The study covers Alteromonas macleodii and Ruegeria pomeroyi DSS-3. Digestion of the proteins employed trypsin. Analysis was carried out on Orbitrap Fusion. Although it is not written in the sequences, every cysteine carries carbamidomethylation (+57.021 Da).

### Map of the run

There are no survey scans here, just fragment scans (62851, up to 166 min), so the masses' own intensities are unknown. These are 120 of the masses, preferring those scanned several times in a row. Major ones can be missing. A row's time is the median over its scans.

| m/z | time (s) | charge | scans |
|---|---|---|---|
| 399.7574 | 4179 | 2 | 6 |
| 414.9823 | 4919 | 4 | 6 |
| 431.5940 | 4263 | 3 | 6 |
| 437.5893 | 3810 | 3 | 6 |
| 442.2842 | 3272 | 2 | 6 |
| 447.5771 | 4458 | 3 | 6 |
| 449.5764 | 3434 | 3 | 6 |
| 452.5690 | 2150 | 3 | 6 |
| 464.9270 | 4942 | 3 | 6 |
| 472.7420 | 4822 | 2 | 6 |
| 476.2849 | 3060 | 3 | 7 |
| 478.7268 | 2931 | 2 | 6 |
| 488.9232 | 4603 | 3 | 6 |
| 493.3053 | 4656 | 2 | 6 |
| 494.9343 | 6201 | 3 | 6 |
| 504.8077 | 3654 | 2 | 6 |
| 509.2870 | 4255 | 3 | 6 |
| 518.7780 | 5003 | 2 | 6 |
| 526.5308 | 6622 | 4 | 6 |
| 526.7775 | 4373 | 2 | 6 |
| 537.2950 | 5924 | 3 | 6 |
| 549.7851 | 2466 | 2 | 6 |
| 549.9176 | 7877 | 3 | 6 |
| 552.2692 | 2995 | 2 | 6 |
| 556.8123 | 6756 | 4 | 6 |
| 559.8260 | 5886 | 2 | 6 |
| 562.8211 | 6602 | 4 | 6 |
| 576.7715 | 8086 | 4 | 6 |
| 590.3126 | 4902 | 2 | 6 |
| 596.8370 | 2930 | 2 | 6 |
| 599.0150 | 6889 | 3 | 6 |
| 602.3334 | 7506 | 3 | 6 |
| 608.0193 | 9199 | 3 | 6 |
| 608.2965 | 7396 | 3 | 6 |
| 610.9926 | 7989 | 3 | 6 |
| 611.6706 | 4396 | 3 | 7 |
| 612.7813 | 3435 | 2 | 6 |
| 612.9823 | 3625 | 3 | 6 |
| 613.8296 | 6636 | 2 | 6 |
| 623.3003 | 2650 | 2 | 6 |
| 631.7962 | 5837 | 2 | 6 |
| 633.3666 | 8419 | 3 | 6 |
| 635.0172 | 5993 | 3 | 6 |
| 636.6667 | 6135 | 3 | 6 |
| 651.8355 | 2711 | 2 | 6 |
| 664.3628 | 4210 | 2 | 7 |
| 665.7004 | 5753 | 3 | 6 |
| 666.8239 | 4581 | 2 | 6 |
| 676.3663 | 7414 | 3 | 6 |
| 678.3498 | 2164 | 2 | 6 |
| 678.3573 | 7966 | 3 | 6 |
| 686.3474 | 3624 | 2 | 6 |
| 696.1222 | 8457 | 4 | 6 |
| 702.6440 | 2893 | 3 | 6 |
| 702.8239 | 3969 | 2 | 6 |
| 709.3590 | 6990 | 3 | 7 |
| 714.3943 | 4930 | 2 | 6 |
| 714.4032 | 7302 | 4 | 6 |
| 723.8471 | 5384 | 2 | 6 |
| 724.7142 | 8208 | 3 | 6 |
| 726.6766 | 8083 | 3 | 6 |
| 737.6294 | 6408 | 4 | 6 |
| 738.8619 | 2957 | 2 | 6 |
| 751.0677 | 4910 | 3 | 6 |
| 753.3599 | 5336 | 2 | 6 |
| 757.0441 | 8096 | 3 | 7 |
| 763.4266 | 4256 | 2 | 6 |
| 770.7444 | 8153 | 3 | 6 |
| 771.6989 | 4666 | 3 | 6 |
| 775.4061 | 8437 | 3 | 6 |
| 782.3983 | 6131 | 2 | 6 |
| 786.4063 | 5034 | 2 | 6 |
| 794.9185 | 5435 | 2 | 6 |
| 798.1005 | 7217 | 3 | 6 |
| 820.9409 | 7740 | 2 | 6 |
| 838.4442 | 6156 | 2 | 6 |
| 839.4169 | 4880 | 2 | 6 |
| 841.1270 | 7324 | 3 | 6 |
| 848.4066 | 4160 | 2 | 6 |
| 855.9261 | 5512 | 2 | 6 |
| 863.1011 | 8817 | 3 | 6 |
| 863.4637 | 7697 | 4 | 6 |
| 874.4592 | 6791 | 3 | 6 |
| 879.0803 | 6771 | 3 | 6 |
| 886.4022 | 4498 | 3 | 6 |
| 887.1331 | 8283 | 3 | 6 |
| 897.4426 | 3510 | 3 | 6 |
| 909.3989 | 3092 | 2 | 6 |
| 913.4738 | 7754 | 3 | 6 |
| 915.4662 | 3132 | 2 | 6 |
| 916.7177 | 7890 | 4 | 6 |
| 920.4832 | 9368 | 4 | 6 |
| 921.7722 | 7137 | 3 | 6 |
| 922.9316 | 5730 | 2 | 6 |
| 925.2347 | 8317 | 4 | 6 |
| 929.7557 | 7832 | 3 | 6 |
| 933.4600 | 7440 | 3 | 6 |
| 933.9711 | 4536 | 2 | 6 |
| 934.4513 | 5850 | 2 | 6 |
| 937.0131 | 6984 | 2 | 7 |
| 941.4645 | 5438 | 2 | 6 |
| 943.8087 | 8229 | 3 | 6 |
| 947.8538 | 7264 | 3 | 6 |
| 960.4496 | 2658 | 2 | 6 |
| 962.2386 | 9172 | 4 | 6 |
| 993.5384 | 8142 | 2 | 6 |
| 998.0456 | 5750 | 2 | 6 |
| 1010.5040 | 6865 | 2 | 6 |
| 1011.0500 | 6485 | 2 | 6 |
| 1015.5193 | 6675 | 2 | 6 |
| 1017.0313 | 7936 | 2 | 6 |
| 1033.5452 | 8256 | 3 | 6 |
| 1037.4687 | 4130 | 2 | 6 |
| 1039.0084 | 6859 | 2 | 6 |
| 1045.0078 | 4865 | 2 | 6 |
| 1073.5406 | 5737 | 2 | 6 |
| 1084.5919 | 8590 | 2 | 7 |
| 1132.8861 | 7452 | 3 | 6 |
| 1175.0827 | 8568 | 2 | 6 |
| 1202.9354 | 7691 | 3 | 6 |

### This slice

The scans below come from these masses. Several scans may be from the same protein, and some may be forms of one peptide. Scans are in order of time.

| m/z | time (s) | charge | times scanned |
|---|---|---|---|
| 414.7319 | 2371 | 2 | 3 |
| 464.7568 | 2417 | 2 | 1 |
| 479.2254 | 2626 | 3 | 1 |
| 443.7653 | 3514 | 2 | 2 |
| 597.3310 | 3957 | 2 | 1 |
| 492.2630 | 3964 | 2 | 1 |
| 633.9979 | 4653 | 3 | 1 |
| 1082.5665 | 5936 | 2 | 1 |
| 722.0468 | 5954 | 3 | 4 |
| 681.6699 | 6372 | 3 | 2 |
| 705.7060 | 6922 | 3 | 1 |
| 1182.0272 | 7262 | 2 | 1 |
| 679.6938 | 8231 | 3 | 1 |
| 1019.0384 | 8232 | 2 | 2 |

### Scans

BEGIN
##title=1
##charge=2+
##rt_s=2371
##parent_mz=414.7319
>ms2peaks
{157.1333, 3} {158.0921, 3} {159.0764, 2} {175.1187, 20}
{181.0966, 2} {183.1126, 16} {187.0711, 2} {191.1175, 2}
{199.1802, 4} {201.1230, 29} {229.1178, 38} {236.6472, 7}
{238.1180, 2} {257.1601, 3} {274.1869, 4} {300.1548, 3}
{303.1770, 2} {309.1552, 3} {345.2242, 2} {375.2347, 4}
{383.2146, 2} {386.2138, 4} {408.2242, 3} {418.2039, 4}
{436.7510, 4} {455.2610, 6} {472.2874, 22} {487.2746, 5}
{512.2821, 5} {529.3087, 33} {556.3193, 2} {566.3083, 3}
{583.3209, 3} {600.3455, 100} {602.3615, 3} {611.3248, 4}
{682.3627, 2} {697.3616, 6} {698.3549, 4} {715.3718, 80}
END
Top hit: IDAGPTVR, 99%
Peak identities: 158.0921: y1-NH3+, 159.0764: int DA-CO, 175.1187: y1+, 187.0711: int DA, 201.1230: a2+, 229.1178: b2+, 236.6472: y4++, 257.1601: y2-NH3+, 274.1869: y2+, 300.1548: b3+, 375.2347: y3+, 455.2610: y4-NH3+, 472.2874: y4+, 512.2821: y5-NH3+, 529.3087: y5+, 583.3209: y6-NH3+, 600.3455: y6+, 697.3616: y7-H2O+, 715.3718: y7+

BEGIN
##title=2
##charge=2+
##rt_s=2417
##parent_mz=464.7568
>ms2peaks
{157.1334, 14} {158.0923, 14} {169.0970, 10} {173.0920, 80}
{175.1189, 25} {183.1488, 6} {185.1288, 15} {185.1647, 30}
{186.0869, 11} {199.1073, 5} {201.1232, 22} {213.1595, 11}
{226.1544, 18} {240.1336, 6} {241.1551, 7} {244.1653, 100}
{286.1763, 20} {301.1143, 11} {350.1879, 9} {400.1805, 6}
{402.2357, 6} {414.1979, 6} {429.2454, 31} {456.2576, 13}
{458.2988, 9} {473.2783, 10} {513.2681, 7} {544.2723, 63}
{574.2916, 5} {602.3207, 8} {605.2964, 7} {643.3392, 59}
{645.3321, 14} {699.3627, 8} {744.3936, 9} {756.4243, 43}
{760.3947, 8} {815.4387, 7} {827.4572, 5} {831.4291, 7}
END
Top hit: TALVDGQPK, 99%
Peak identities: 157.1334: int AL-CO, 158.0923: int GQ-CO, 173.0920: b2+, 185.1288: int AL, 185.1647: int LV-CO, 186.0869: int GQ, 213.1595: int LV, 226.1544: y2-H2O+, 244.1653: y2+, 286.1763: b3+, 301.1143: int DGQ, 400.1805: int VDGQ, 429.2454: y4+, 544.2723: y5+, 643.3392: y6+, 756.4243: y7+, 827.4572: y8+

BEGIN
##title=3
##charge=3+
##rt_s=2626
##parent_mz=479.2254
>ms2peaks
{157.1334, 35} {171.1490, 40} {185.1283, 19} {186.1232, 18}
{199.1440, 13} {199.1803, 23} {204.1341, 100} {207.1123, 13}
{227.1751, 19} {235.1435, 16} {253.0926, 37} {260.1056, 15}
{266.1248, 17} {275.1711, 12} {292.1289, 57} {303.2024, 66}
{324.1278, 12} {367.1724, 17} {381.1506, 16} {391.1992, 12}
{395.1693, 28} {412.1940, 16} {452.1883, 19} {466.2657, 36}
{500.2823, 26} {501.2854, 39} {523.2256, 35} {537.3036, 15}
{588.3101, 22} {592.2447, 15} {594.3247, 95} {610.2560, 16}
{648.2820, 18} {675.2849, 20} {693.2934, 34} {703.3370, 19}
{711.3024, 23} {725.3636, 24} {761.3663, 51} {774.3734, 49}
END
Top hit: AADHQSTMGAYVGK, 99%
Peak identities: 186.1232: y2-H2O+, 204.1341: y2+, 253.0926: int DH, 260.1056: int MGA, 266.1248: int HQ, 292.1289: int GAY, 303.2024: y3+, 324.1278: int ADH, 367.1724: a4+, 381.1506: int DHQ, 391.1992: int GAYV, 395.1693: b4+, 452.1883: int ADHQ, 466.2657: y4+, 523.2256: b5+, 537.3036: y5+, 592.2447: b6-H2O+, 594.3247: y6+, 610.2560: b6+, 693.2934: b7-H2O+, 711.3024: b7+, 725.3636: y7+

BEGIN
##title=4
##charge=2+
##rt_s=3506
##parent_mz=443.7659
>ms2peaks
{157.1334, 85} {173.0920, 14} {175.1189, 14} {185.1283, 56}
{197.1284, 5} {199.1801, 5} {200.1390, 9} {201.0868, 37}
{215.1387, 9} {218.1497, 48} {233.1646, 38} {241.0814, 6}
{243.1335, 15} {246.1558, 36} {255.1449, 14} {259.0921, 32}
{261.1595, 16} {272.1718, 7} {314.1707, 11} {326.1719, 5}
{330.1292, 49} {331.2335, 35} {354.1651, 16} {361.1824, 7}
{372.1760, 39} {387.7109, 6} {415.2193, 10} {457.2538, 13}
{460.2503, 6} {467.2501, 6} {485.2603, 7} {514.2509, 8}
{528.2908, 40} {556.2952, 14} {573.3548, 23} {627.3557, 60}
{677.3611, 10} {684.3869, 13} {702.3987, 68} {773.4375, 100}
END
Top hit: IAEELIAK, 99%
Peak identities: 157.1334: a2+, 173.0920: int AE-CO, 185.1283: b2+, 200.1390: y2-H2O+, 201.0868: int AE, 215.1387: int EL-CO, 218.1497: y2+, 241.0814: int EE-H2O, 243.1335: int EL, 259.0921: int EE, 314.1707: b3+, 330.1292: int AEE, 331.2335: y3+, 354.1651: int EEL-H2O, 372.1760: int EEL, 485.2603: int EELI, 556.2952: b5+, 573.3548: y5+, 684.3869: y6-H2O+, 702.3987: y6+, 773.4375: y7+

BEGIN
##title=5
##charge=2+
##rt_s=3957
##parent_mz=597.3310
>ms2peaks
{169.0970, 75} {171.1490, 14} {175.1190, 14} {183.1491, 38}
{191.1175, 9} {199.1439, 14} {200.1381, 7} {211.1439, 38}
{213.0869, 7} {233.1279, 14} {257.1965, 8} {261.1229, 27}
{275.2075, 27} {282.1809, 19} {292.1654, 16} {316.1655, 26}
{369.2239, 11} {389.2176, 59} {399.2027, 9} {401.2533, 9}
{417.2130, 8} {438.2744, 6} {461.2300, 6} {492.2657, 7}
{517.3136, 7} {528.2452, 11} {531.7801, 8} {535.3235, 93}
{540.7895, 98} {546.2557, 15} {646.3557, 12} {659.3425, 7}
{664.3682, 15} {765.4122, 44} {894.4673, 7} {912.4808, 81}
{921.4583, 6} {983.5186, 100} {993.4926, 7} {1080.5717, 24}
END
Top hit: LPAFTEPYKK, 99%
Peak identities: 169.0970: int PA, 183.1491: a2+, 211.1439: b2+, 233.1279: int PY-CO, 257.1965: y2-H2O+, 261.1229: int PY, 275.2075: y2+, 282.1809: b3+, 292.1654: int YK, 316.1655: int PAF, 389.2176: int PYK, 417.2130: int PAFT, 438.2744: y3+, 492.2657: y8++, 517.3136: y4-H2O+, 531.7801: y9-H2O++, 535.3235: y4+, 540.7895: y9++, 546.2557: int PAFTE, 646.3557: y5-H2O+, 659.3425: b6+, 664.3682: y5+, 765.4122: y6+, 894.4673: y7-H2O+, 912.4808: y7+, 983.5186: y8+, 1080.5717: y9+

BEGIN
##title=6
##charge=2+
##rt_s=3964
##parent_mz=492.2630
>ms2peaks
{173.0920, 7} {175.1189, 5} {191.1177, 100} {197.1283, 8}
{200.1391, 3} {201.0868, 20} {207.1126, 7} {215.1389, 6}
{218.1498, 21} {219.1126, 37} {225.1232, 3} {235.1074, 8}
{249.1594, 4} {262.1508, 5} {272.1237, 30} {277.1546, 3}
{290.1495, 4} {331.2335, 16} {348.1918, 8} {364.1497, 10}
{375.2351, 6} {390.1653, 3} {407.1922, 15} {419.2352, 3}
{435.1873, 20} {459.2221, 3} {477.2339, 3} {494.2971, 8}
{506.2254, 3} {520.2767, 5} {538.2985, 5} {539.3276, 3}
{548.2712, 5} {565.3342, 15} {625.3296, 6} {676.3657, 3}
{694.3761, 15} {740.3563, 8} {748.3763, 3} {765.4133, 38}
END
Top hit: AFAEAYIAK, 99%
Peak identities: 173.0920: int AE-CO, 191.1177: a2+, 200.1391: y2-H2O+, 201.0868: int AE, 207.1126: int AY-CO, 218.1498: y2+, 219.1126: b2+, 235.1074: int AY, 249.1594: int YI-CO, 272.1237: int AEA, 277.1546: int YI, 290.1495: b3+, 331.2335: y3+, 348.1918: int AYI, 364.1497: int EAY, 435.1873: int AEAY, 477.2339: int EAYI, 494.2971: y4+, 565.3342: y5+, 676.3657: y6-H2O+, 694.3761: y6+, 765.4133: y7+

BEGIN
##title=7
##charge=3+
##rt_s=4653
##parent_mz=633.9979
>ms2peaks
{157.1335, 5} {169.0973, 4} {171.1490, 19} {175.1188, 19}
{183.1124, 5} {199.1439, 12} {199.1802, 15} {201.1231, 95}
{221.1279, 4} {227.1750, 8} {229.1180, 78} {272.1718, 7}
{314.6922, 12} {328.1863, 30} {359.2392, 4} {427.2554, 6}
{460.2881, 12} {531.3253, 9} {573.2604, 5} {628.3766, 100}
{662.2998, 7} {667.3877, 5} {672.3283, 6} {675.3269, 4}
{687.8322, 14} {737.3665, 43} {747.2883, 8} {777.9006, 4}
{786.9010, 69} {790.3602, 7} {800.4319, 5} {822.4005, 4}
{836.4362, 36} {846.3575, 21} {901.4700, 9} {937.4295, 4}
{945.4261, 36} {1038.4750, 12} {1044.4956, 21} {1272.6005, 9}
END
Top hit: DLVVVSRDDTGDPATAIR, 99%
Peak identities: 169.0973: int PA, 171.1490: int VV-CO, 175.1188: y1+, 199.1439: int VV, 201.1231: a2+, 229.1180: b2+, 314.6922: y6++, 328.1863: b3+, 359.2392: y3+, 427.2554: b4+, 460.2881: y4+, 531.3253: y5+, 628.3766: y6+, 687.8322: y13++, 737.3665: y14++, 777.9006: y15-H2O++, 786.9010: y15++, 800.4319: y8+, 836.4362: y16++, 901.4700: y9+, 1272.6005: b12+
Further peaks fit a co-eluting peptide: IITFQMNQNR (2+, m/z 632.83): 227.1750: b2+, 662.2998: y5+, 790.3602: y6+, 937.4295: y7+, 1038.4750: y8+

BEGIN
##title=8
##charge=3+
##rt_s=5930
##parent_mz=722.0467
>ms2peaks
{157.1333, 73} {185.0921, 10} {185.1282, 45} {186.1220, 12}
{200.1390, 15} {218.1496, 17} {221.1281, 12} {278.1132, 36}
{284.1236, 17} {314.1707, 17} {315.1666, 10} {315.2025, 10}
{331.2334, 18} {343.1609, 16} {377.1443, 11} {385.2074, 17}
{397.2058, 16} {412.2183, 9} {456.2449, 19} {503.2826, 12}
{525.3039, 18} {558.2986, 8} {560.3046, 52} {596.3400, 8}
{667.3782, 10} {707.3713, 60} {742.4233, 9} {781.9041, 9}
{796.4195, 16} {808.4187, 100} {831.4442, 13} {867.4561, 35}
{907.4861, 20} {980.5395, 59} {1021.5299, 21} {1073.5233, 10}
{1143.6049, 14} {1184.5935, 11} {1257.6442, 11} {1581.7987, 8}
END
Top hit: AIEAAKPDAIYNVTFGGDLAK, 99%
Peak identities: 157.1333: a2+, 185.1282: b2+, 200.1390: y2-H2O+, 218.1496: y2+, 278.1132: int YN, 284.1236: int PDA, 314.1707: b3+, 315.1666: int NVT, 331.2334: y3+, 343.1609: int GGDL, 377.1443: int FGGD, 385.2074: b4+, 397.2058: int PDAI, 412.2183: int AKPD, 456.2449: b5+, 503.2826: y5+, 560.3046: y6+, 707.3713: y7+, 796.4195: b8+, 808.4187: y8+, 867.4561: b9+, 907.4861: y9+, 980.5395: b10+, 1021.5299: y10+, 1143.6049: b11+, 1184.5935: y11+, 1257.6442: b12+

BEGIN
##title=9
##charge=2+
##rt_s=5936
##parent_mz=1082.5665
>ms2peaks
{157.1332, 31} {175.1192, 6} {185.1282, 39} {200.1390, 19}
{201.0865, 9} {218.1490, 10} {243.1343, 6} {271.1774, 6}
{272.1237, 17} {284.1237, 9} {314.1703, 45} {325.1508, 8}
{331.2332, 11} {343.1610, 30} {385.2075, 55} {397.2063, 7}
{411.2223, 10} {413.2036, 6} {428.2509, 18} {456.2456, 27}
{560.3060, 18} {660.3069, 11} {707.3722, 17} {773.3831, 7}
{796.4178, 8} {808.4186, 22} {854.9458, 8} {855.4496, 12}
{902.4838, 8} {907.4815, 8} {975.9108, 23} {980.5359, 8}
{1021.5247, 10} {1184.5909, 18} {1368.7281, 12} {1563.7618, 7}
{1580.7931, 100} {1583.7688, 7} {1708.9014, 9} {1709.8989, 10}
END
Same neutral mass as scan 8, at another charge and at about the same time. The peaks in common include that scan's y2+, y3+, y6+, y7+, y8+, y9+, y10+ and y11+.
Top hit: AIEAAKPDAIYNVTFGGDLAK, 99%
Peak identities: 157.1332: a2+, 185.1282: b2+, 200.1390: y2-H2O+, 201.0865: int EA, 218.1490: y2+, 243.1343: int IE, 271.1774: int AAK, 272.1237: int EAA, 284.1237: int PDA, 314.1703: b3+, 331.2332: y3+, 343.1610: int GGDL, 385.2075: b4+, 397.2063: int PDAI, 428.2509: y4-H2O+, 456.2456: b5+, 560.3060: y6+, 707.3722: y7+, 796.4178: b8+, 808.4186: y8+, 854.9458: y16++, 855.4496: y16++ iso1, 907.4815: y9+, 980.5359: b10+, 1021.5247: y10+, 1184.5909: y11+, 1368.7281: y13+, 1563.7618: y15-NH3+, 1580.7931: y15+, 1708.9014: y16+, 1709.8989: y16+ iso1

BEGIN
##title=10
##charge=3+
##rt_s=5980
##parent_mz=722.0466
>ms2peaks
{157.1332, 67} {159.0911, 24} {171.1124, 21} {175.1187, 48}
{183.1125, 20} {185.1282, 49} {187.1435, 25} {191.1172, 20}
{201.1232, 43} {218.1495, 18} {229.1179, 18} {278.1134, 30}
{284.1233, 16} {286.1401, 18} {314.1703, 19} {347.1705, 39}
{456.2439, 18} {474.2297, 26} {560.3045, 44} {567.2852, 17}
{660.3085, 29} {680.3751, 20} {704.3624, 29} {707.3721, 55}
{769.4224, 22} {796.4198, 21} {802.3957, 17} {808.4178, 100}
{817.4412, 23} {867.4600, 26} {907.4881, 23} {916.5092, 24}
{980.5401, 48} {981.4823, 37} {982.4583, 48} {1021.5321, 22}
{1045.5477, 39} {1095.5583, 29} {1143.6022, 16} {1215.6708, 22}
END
Same precursor as scan 8. The peaks in common include scan 8's b10+, b11+, y2+, y6+, y7+, y8+, y9+ and y10+.
Top hit: AIEAAKPDAIYNVTFGGDLAK, 99%
Peak identities: 157.1332: a2+, 185.1282: b2+, 201.1232: y2-NH3+, 218.1495: y2+, 229.1179: int DL, 278.1134: int YN, 284.1233: int PDA, 286.1401: int GDL, 314.1703: b3+, 456.2439: b5+, 560.3045: y6+, 707.3721: y7+, 796.4198: b8+, 808.4178: y8+, 867.4600: b9+, 907.4881: y9+, 980.5401: b10+, 1021.5321: y10+, 1143.6022: b11+

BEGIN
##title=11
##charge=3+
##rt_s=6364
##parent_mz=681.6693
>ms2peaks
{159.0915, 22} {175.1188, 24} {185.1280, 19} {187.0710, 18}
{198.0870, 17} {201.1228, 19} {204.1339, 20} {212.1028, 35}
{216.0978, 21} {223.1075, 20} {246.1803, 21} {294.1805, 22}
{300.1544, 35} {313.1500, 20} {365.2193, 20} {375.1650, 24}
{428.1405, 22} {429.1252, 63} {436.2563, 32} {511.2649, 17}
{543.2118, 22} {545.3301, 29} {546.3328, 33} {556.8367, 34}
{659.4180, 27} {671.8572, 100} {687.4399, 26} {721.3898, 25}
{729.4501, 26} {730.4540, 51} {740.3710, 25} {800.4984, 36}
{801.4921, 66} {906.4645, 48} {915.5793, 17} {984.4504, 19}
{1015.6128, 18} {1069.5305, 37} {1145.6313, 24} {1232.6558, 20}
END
Top hit: WATVAPNYAYGQDAVAAFK, 90%
Peak identities: 159.0915: imm W, 294.1805: y2+, 365.2193: y3+, 375.1650: int PNY, 436.2563: y4+, 511.2649: b5-H2O+, 721.3898: y7+, 740.3710: b7+, 906.4645: y9+, 1069.5305: y10+

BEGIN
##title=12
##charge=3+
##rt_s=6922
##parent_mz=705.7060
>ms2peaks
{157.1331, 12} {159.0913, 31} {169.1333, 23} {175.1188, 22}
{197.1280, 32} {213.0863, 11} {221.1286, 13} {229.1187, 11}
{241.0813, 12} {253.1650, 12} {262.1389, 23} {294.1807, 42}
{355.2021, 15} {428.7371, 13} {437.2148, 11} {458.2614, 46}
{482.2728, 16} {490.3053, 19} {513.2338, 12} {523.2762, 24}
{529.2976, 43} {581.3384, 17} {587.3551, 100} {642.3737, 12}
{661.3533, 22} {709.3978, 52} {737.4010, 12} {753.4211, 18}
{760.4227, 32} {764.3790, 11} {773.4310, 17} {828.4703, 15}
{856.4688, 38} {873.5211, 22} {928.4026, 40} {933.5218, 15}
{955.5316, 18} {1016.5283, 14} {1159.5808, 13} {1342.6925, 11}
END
Top hit: LRPDVQFVEEQWPPVFK via the M+1 peak, 90%
Peak identities: 159.0913: imm W, 175.1188: b3-H2O++, 197.1280: y3++, 213.0863: int PD, 229.1187: int VE, 253.1650: b2-NH3+, 294.1807: y2+, 355.2021: b6++, 428.7371: b7++, 482.2728: b4+, 490.3053: y4+, 581.3384: b5+, 587.3551: y5+, 709.3978: b6+, 764.3790: b12++, 773.4310: y6+, 828.4703: a7+, 856.4688: b7+, 955.5316: b8+, 1159.5808: y9+
Further peaks fit a co-eluting peptide: IGGAQAIAALAYGTDTIAPVDK (3+, m/z 706.04): 262.1389: y2+, 458.2614: y4+, 529.2976: y5+, 753.4211: b9+, 1016.5283: y10+

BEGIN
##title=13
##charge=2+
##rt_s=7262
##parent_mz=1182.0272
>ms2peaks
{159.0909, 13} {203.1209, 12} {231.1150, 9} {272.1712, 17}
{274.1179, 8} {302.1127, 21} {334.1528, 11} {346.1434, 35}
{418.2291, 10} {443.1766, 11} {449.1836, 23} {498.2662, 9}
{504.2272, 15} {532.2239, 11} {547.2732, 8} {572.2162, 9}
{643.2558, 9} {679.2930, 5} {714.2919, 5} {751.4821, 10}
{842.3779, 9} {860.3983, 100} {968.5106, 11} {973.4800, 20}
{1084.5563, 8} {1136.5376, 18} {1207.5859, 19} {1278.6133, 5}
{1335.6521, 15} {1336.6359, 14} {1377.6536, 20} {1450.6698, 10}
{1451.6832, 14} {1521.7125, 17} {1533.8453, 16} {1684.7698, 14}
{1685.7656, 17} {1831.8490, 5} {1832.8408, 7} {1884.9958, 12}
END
Top hit: MVDWFYADGAAYLPSEEEAAK, 99%
Peak identities: 159.0909: imm W, 203.1209: a2+, 231.1150: b2+, 274.1179: int DW-CO, 302.1127: int DW, 334.1528: int WF, 346.1434: b3+, 418.2291: y4+, 443.1766: int PSEE, 449.1836: int DWF, 504.2272: a4+, 532.2239: b4+, 547.2732: y5+, 572.2162: int PSEEE, 643.2558: int PSEEEA, 679.2930: b5+, 842.3779: y8-H2O+, 860.3983: y8+, 973.4800: y9+, 1136.5376: y10+, 1207.5859: y11+, 1278.6133: y12+, 1335.6521: y13+, 1450.6698: y14+, 1451.6832: y14+ iso1, 1521.7125: y15+, 1684.7698: y16+, 1685.7656: y16+ iso1, 1831.8490: y17+, 1832.8408: y17+ iso1

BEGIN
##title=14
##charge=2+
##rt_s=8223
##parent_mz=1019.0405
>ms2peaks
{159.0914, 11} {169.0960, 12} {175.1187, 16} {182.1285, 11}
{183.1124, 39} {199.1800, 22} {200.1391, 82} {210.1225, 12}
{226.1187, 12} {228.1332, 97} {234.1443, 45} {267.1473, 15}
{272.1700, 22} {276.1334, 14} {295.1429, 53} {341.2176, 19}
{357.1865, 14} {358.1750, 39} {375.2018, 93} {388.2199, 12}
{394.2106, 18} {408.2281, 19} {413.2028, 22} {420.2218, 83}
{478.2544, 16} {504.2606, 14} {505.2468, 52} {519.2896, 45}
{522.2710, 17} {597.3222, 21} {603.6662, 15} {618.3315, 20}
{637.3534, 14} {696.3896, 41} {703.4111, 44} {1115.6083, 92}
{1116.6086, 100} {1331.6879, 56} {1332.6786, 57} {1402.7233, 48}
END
Top hit: QVFFLASEPLSDALVWSK, 99%
Peak identities: 159.0914: imm W, 200.1391: a2+, 210.1225: b2-H2O+, 228.1332: b2+, 234.1443: y2+, 267.1473: int FF-CO, 295.1429: int FF, 357.1865: b3-H2O+, 358.1750: b3-NH3+, 375.2018: b3+, 394.2106: int VFF, 408.2281: int FFL, 413.2028: int PLSD, 420.2218: y3+, 504.2606: b4-H2O+, 505.2468: b4-NH3+, 519.2896: y4+, 522.2710: b4+, 597.3222: int PLSDAL, 618.3315: b5-NH3+, 703.4111: y6+, 1115.6083: y10+, 1116.6086: y10+ iso1, 1331.6879: y12+, 1402.7233: y13+

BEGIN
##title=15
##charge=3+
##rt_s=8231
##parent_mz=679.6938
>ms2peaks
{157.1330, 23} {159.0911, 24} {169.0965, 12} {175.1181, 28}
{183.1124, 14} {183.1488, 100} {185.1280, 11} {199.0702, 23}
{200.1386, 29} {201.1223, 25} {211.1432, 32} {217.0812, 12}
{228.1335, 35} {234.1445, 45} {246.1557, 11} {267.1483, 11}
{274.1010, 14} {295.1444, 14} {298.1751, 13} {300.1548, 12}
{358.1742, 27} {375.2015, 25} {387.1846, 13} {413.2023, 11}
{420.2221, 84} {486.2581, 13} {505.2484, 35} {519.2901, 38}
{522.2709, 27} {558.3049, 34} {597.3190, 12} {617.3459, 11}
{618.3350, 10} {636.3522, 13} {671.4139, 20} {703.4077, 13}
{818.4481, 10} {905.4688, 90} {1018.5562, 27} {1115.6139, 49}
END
The same neutral mass as scan 14, in a different charge state and at about the same time. Recurring here: that scan's b2+, b3+, b4+, y2+, y3+, y4+, y6+ and y10+.
Top hit: QVFFLASEPLSDALVWSK, 99%
Peak identities: 157.1330: int LA-CO, 159.0911: imm W, 183.1124: int LS-H2O, 183.1488: int PL-CO, 185.1280: int LA, 199.0702: int SE-H2O, 200.1386: a2+, 201.1223: int LS, 211.1432: int PL, 217.0812: int SE, 228.1335: b2+, 234.1445: y2+, 267.1483: int FF-CO, 274.1010: int SDA, 295.1444: int FF, 298.1751: int PLS, 300.1548: int DAL, 358.1742: b3-NH3+, 375.2015: b3+, 387.1846: int LSDA, 413.2023: int PLSD, 420.2221: y3+, 505.2484: b4-NH3+, 519.2901: y4+, 522.2709: b4+, 558.3049: y10++, 597.3190: int PLSDAL, 617.3459: b5-H2O+, 618.3350: b5-NH3+, 703.4077: y6+, 818.4481: y7+, 905.4688: y8+, 1018.5562: y9+, 1115.6139: y10+

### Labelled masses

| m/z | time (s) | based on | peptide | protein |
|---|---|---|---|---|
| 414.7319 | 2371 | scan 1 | IDAGPTVR | Branched-chain amino acid ABC transporter, periplasmic substrate-binding protein (Q5LV77) |
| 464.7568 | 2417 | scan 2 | TALVDGQPK | Branched-chain amino acid ABC transporter, periplasmic substrate-binding protein (Q5LV77) |
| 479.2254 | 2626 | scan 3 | AADHQSTMGAYVGK | Branched-chain amino acid ABC transporter, periplasmic substrate-binding protein (Q5LV77) |
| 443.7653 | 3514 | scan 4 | IAEELIAK | Branched-chain amino acid ABC transporter, periplasmic substrate-binding protein (Q5LV77) |
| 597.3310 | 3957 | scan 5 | LPAFTEPYKK | Branched-chain amino acid ABC transporter, periplasmic substrate-binding protein (Q5LV77) |
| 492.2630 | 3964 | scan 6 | AFAEAYIAK | Branched-chain amino acid ABC transporter, periplasmic substrate-binding protein (Q5LV77) |
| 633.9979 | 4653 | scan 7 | DLVVVSRDDTGDPATAIR | Branched-chain amino acid ABC transporter, periplasmic substrate-binding protein (Q5LV77) |
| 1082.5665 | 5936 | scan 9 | AIEAAKPDAIYNVTFGGDLAK | Branched-chain amino acid ABC transporter, periplasmic substrate-binding protein (Q5LV77) |
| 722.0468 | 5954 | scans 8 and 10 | AIEAAKPDAIYNVTFGGDLAK | Branched-chain amino acid ABC transporter, periplasmic substrate-binding protein (Q5LV77) |
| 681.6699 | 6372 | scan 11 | WATVAPNYAYGQDAVAAFK | Branched-chain amino acid ABC transporter, periplasmic substrate-binding protein (Q5LV77) |
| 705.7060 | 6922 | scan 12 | LRPDVQFVEEQWPPVFK via the M+1 peak | Branched-chain amino acid ABC transporter, periplasmic substrate-binding protein (Q5LV77) |
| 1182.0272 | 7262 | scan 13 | MVDWFYADGAAYLPSEEEAAK | Branched-chain amino acid ABC transporter, periplasmic substrate-binding protein (Q5LV77) |
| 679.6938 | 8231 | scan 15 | QVFFLASEPLSDALVWSK | Branched-chain amino acid ABC transporter, periplasmic substrate-binding protein (Q5LV77) |
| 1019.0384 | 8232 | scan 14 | QVFFLASEPLSDALVWSK | Branched-chain amino acid ABC transporter, periplasmic substrate-binding protein (Q5LV77) |

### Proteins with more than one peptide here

- Scans 1, 2, 3, 4, 5, 6, 7, 8, 9, 10, 11, 12, 13, 14 and 15: 12 peptides of Branched-chain amino acid ABC transporter, periplasmic substrate-binding protein (SPO0825, Q5LV77). These scans cover residues 74-83, 102-127, 153-170, 201-219, 225-270, 325-333 and 388-431 of its 436 residues.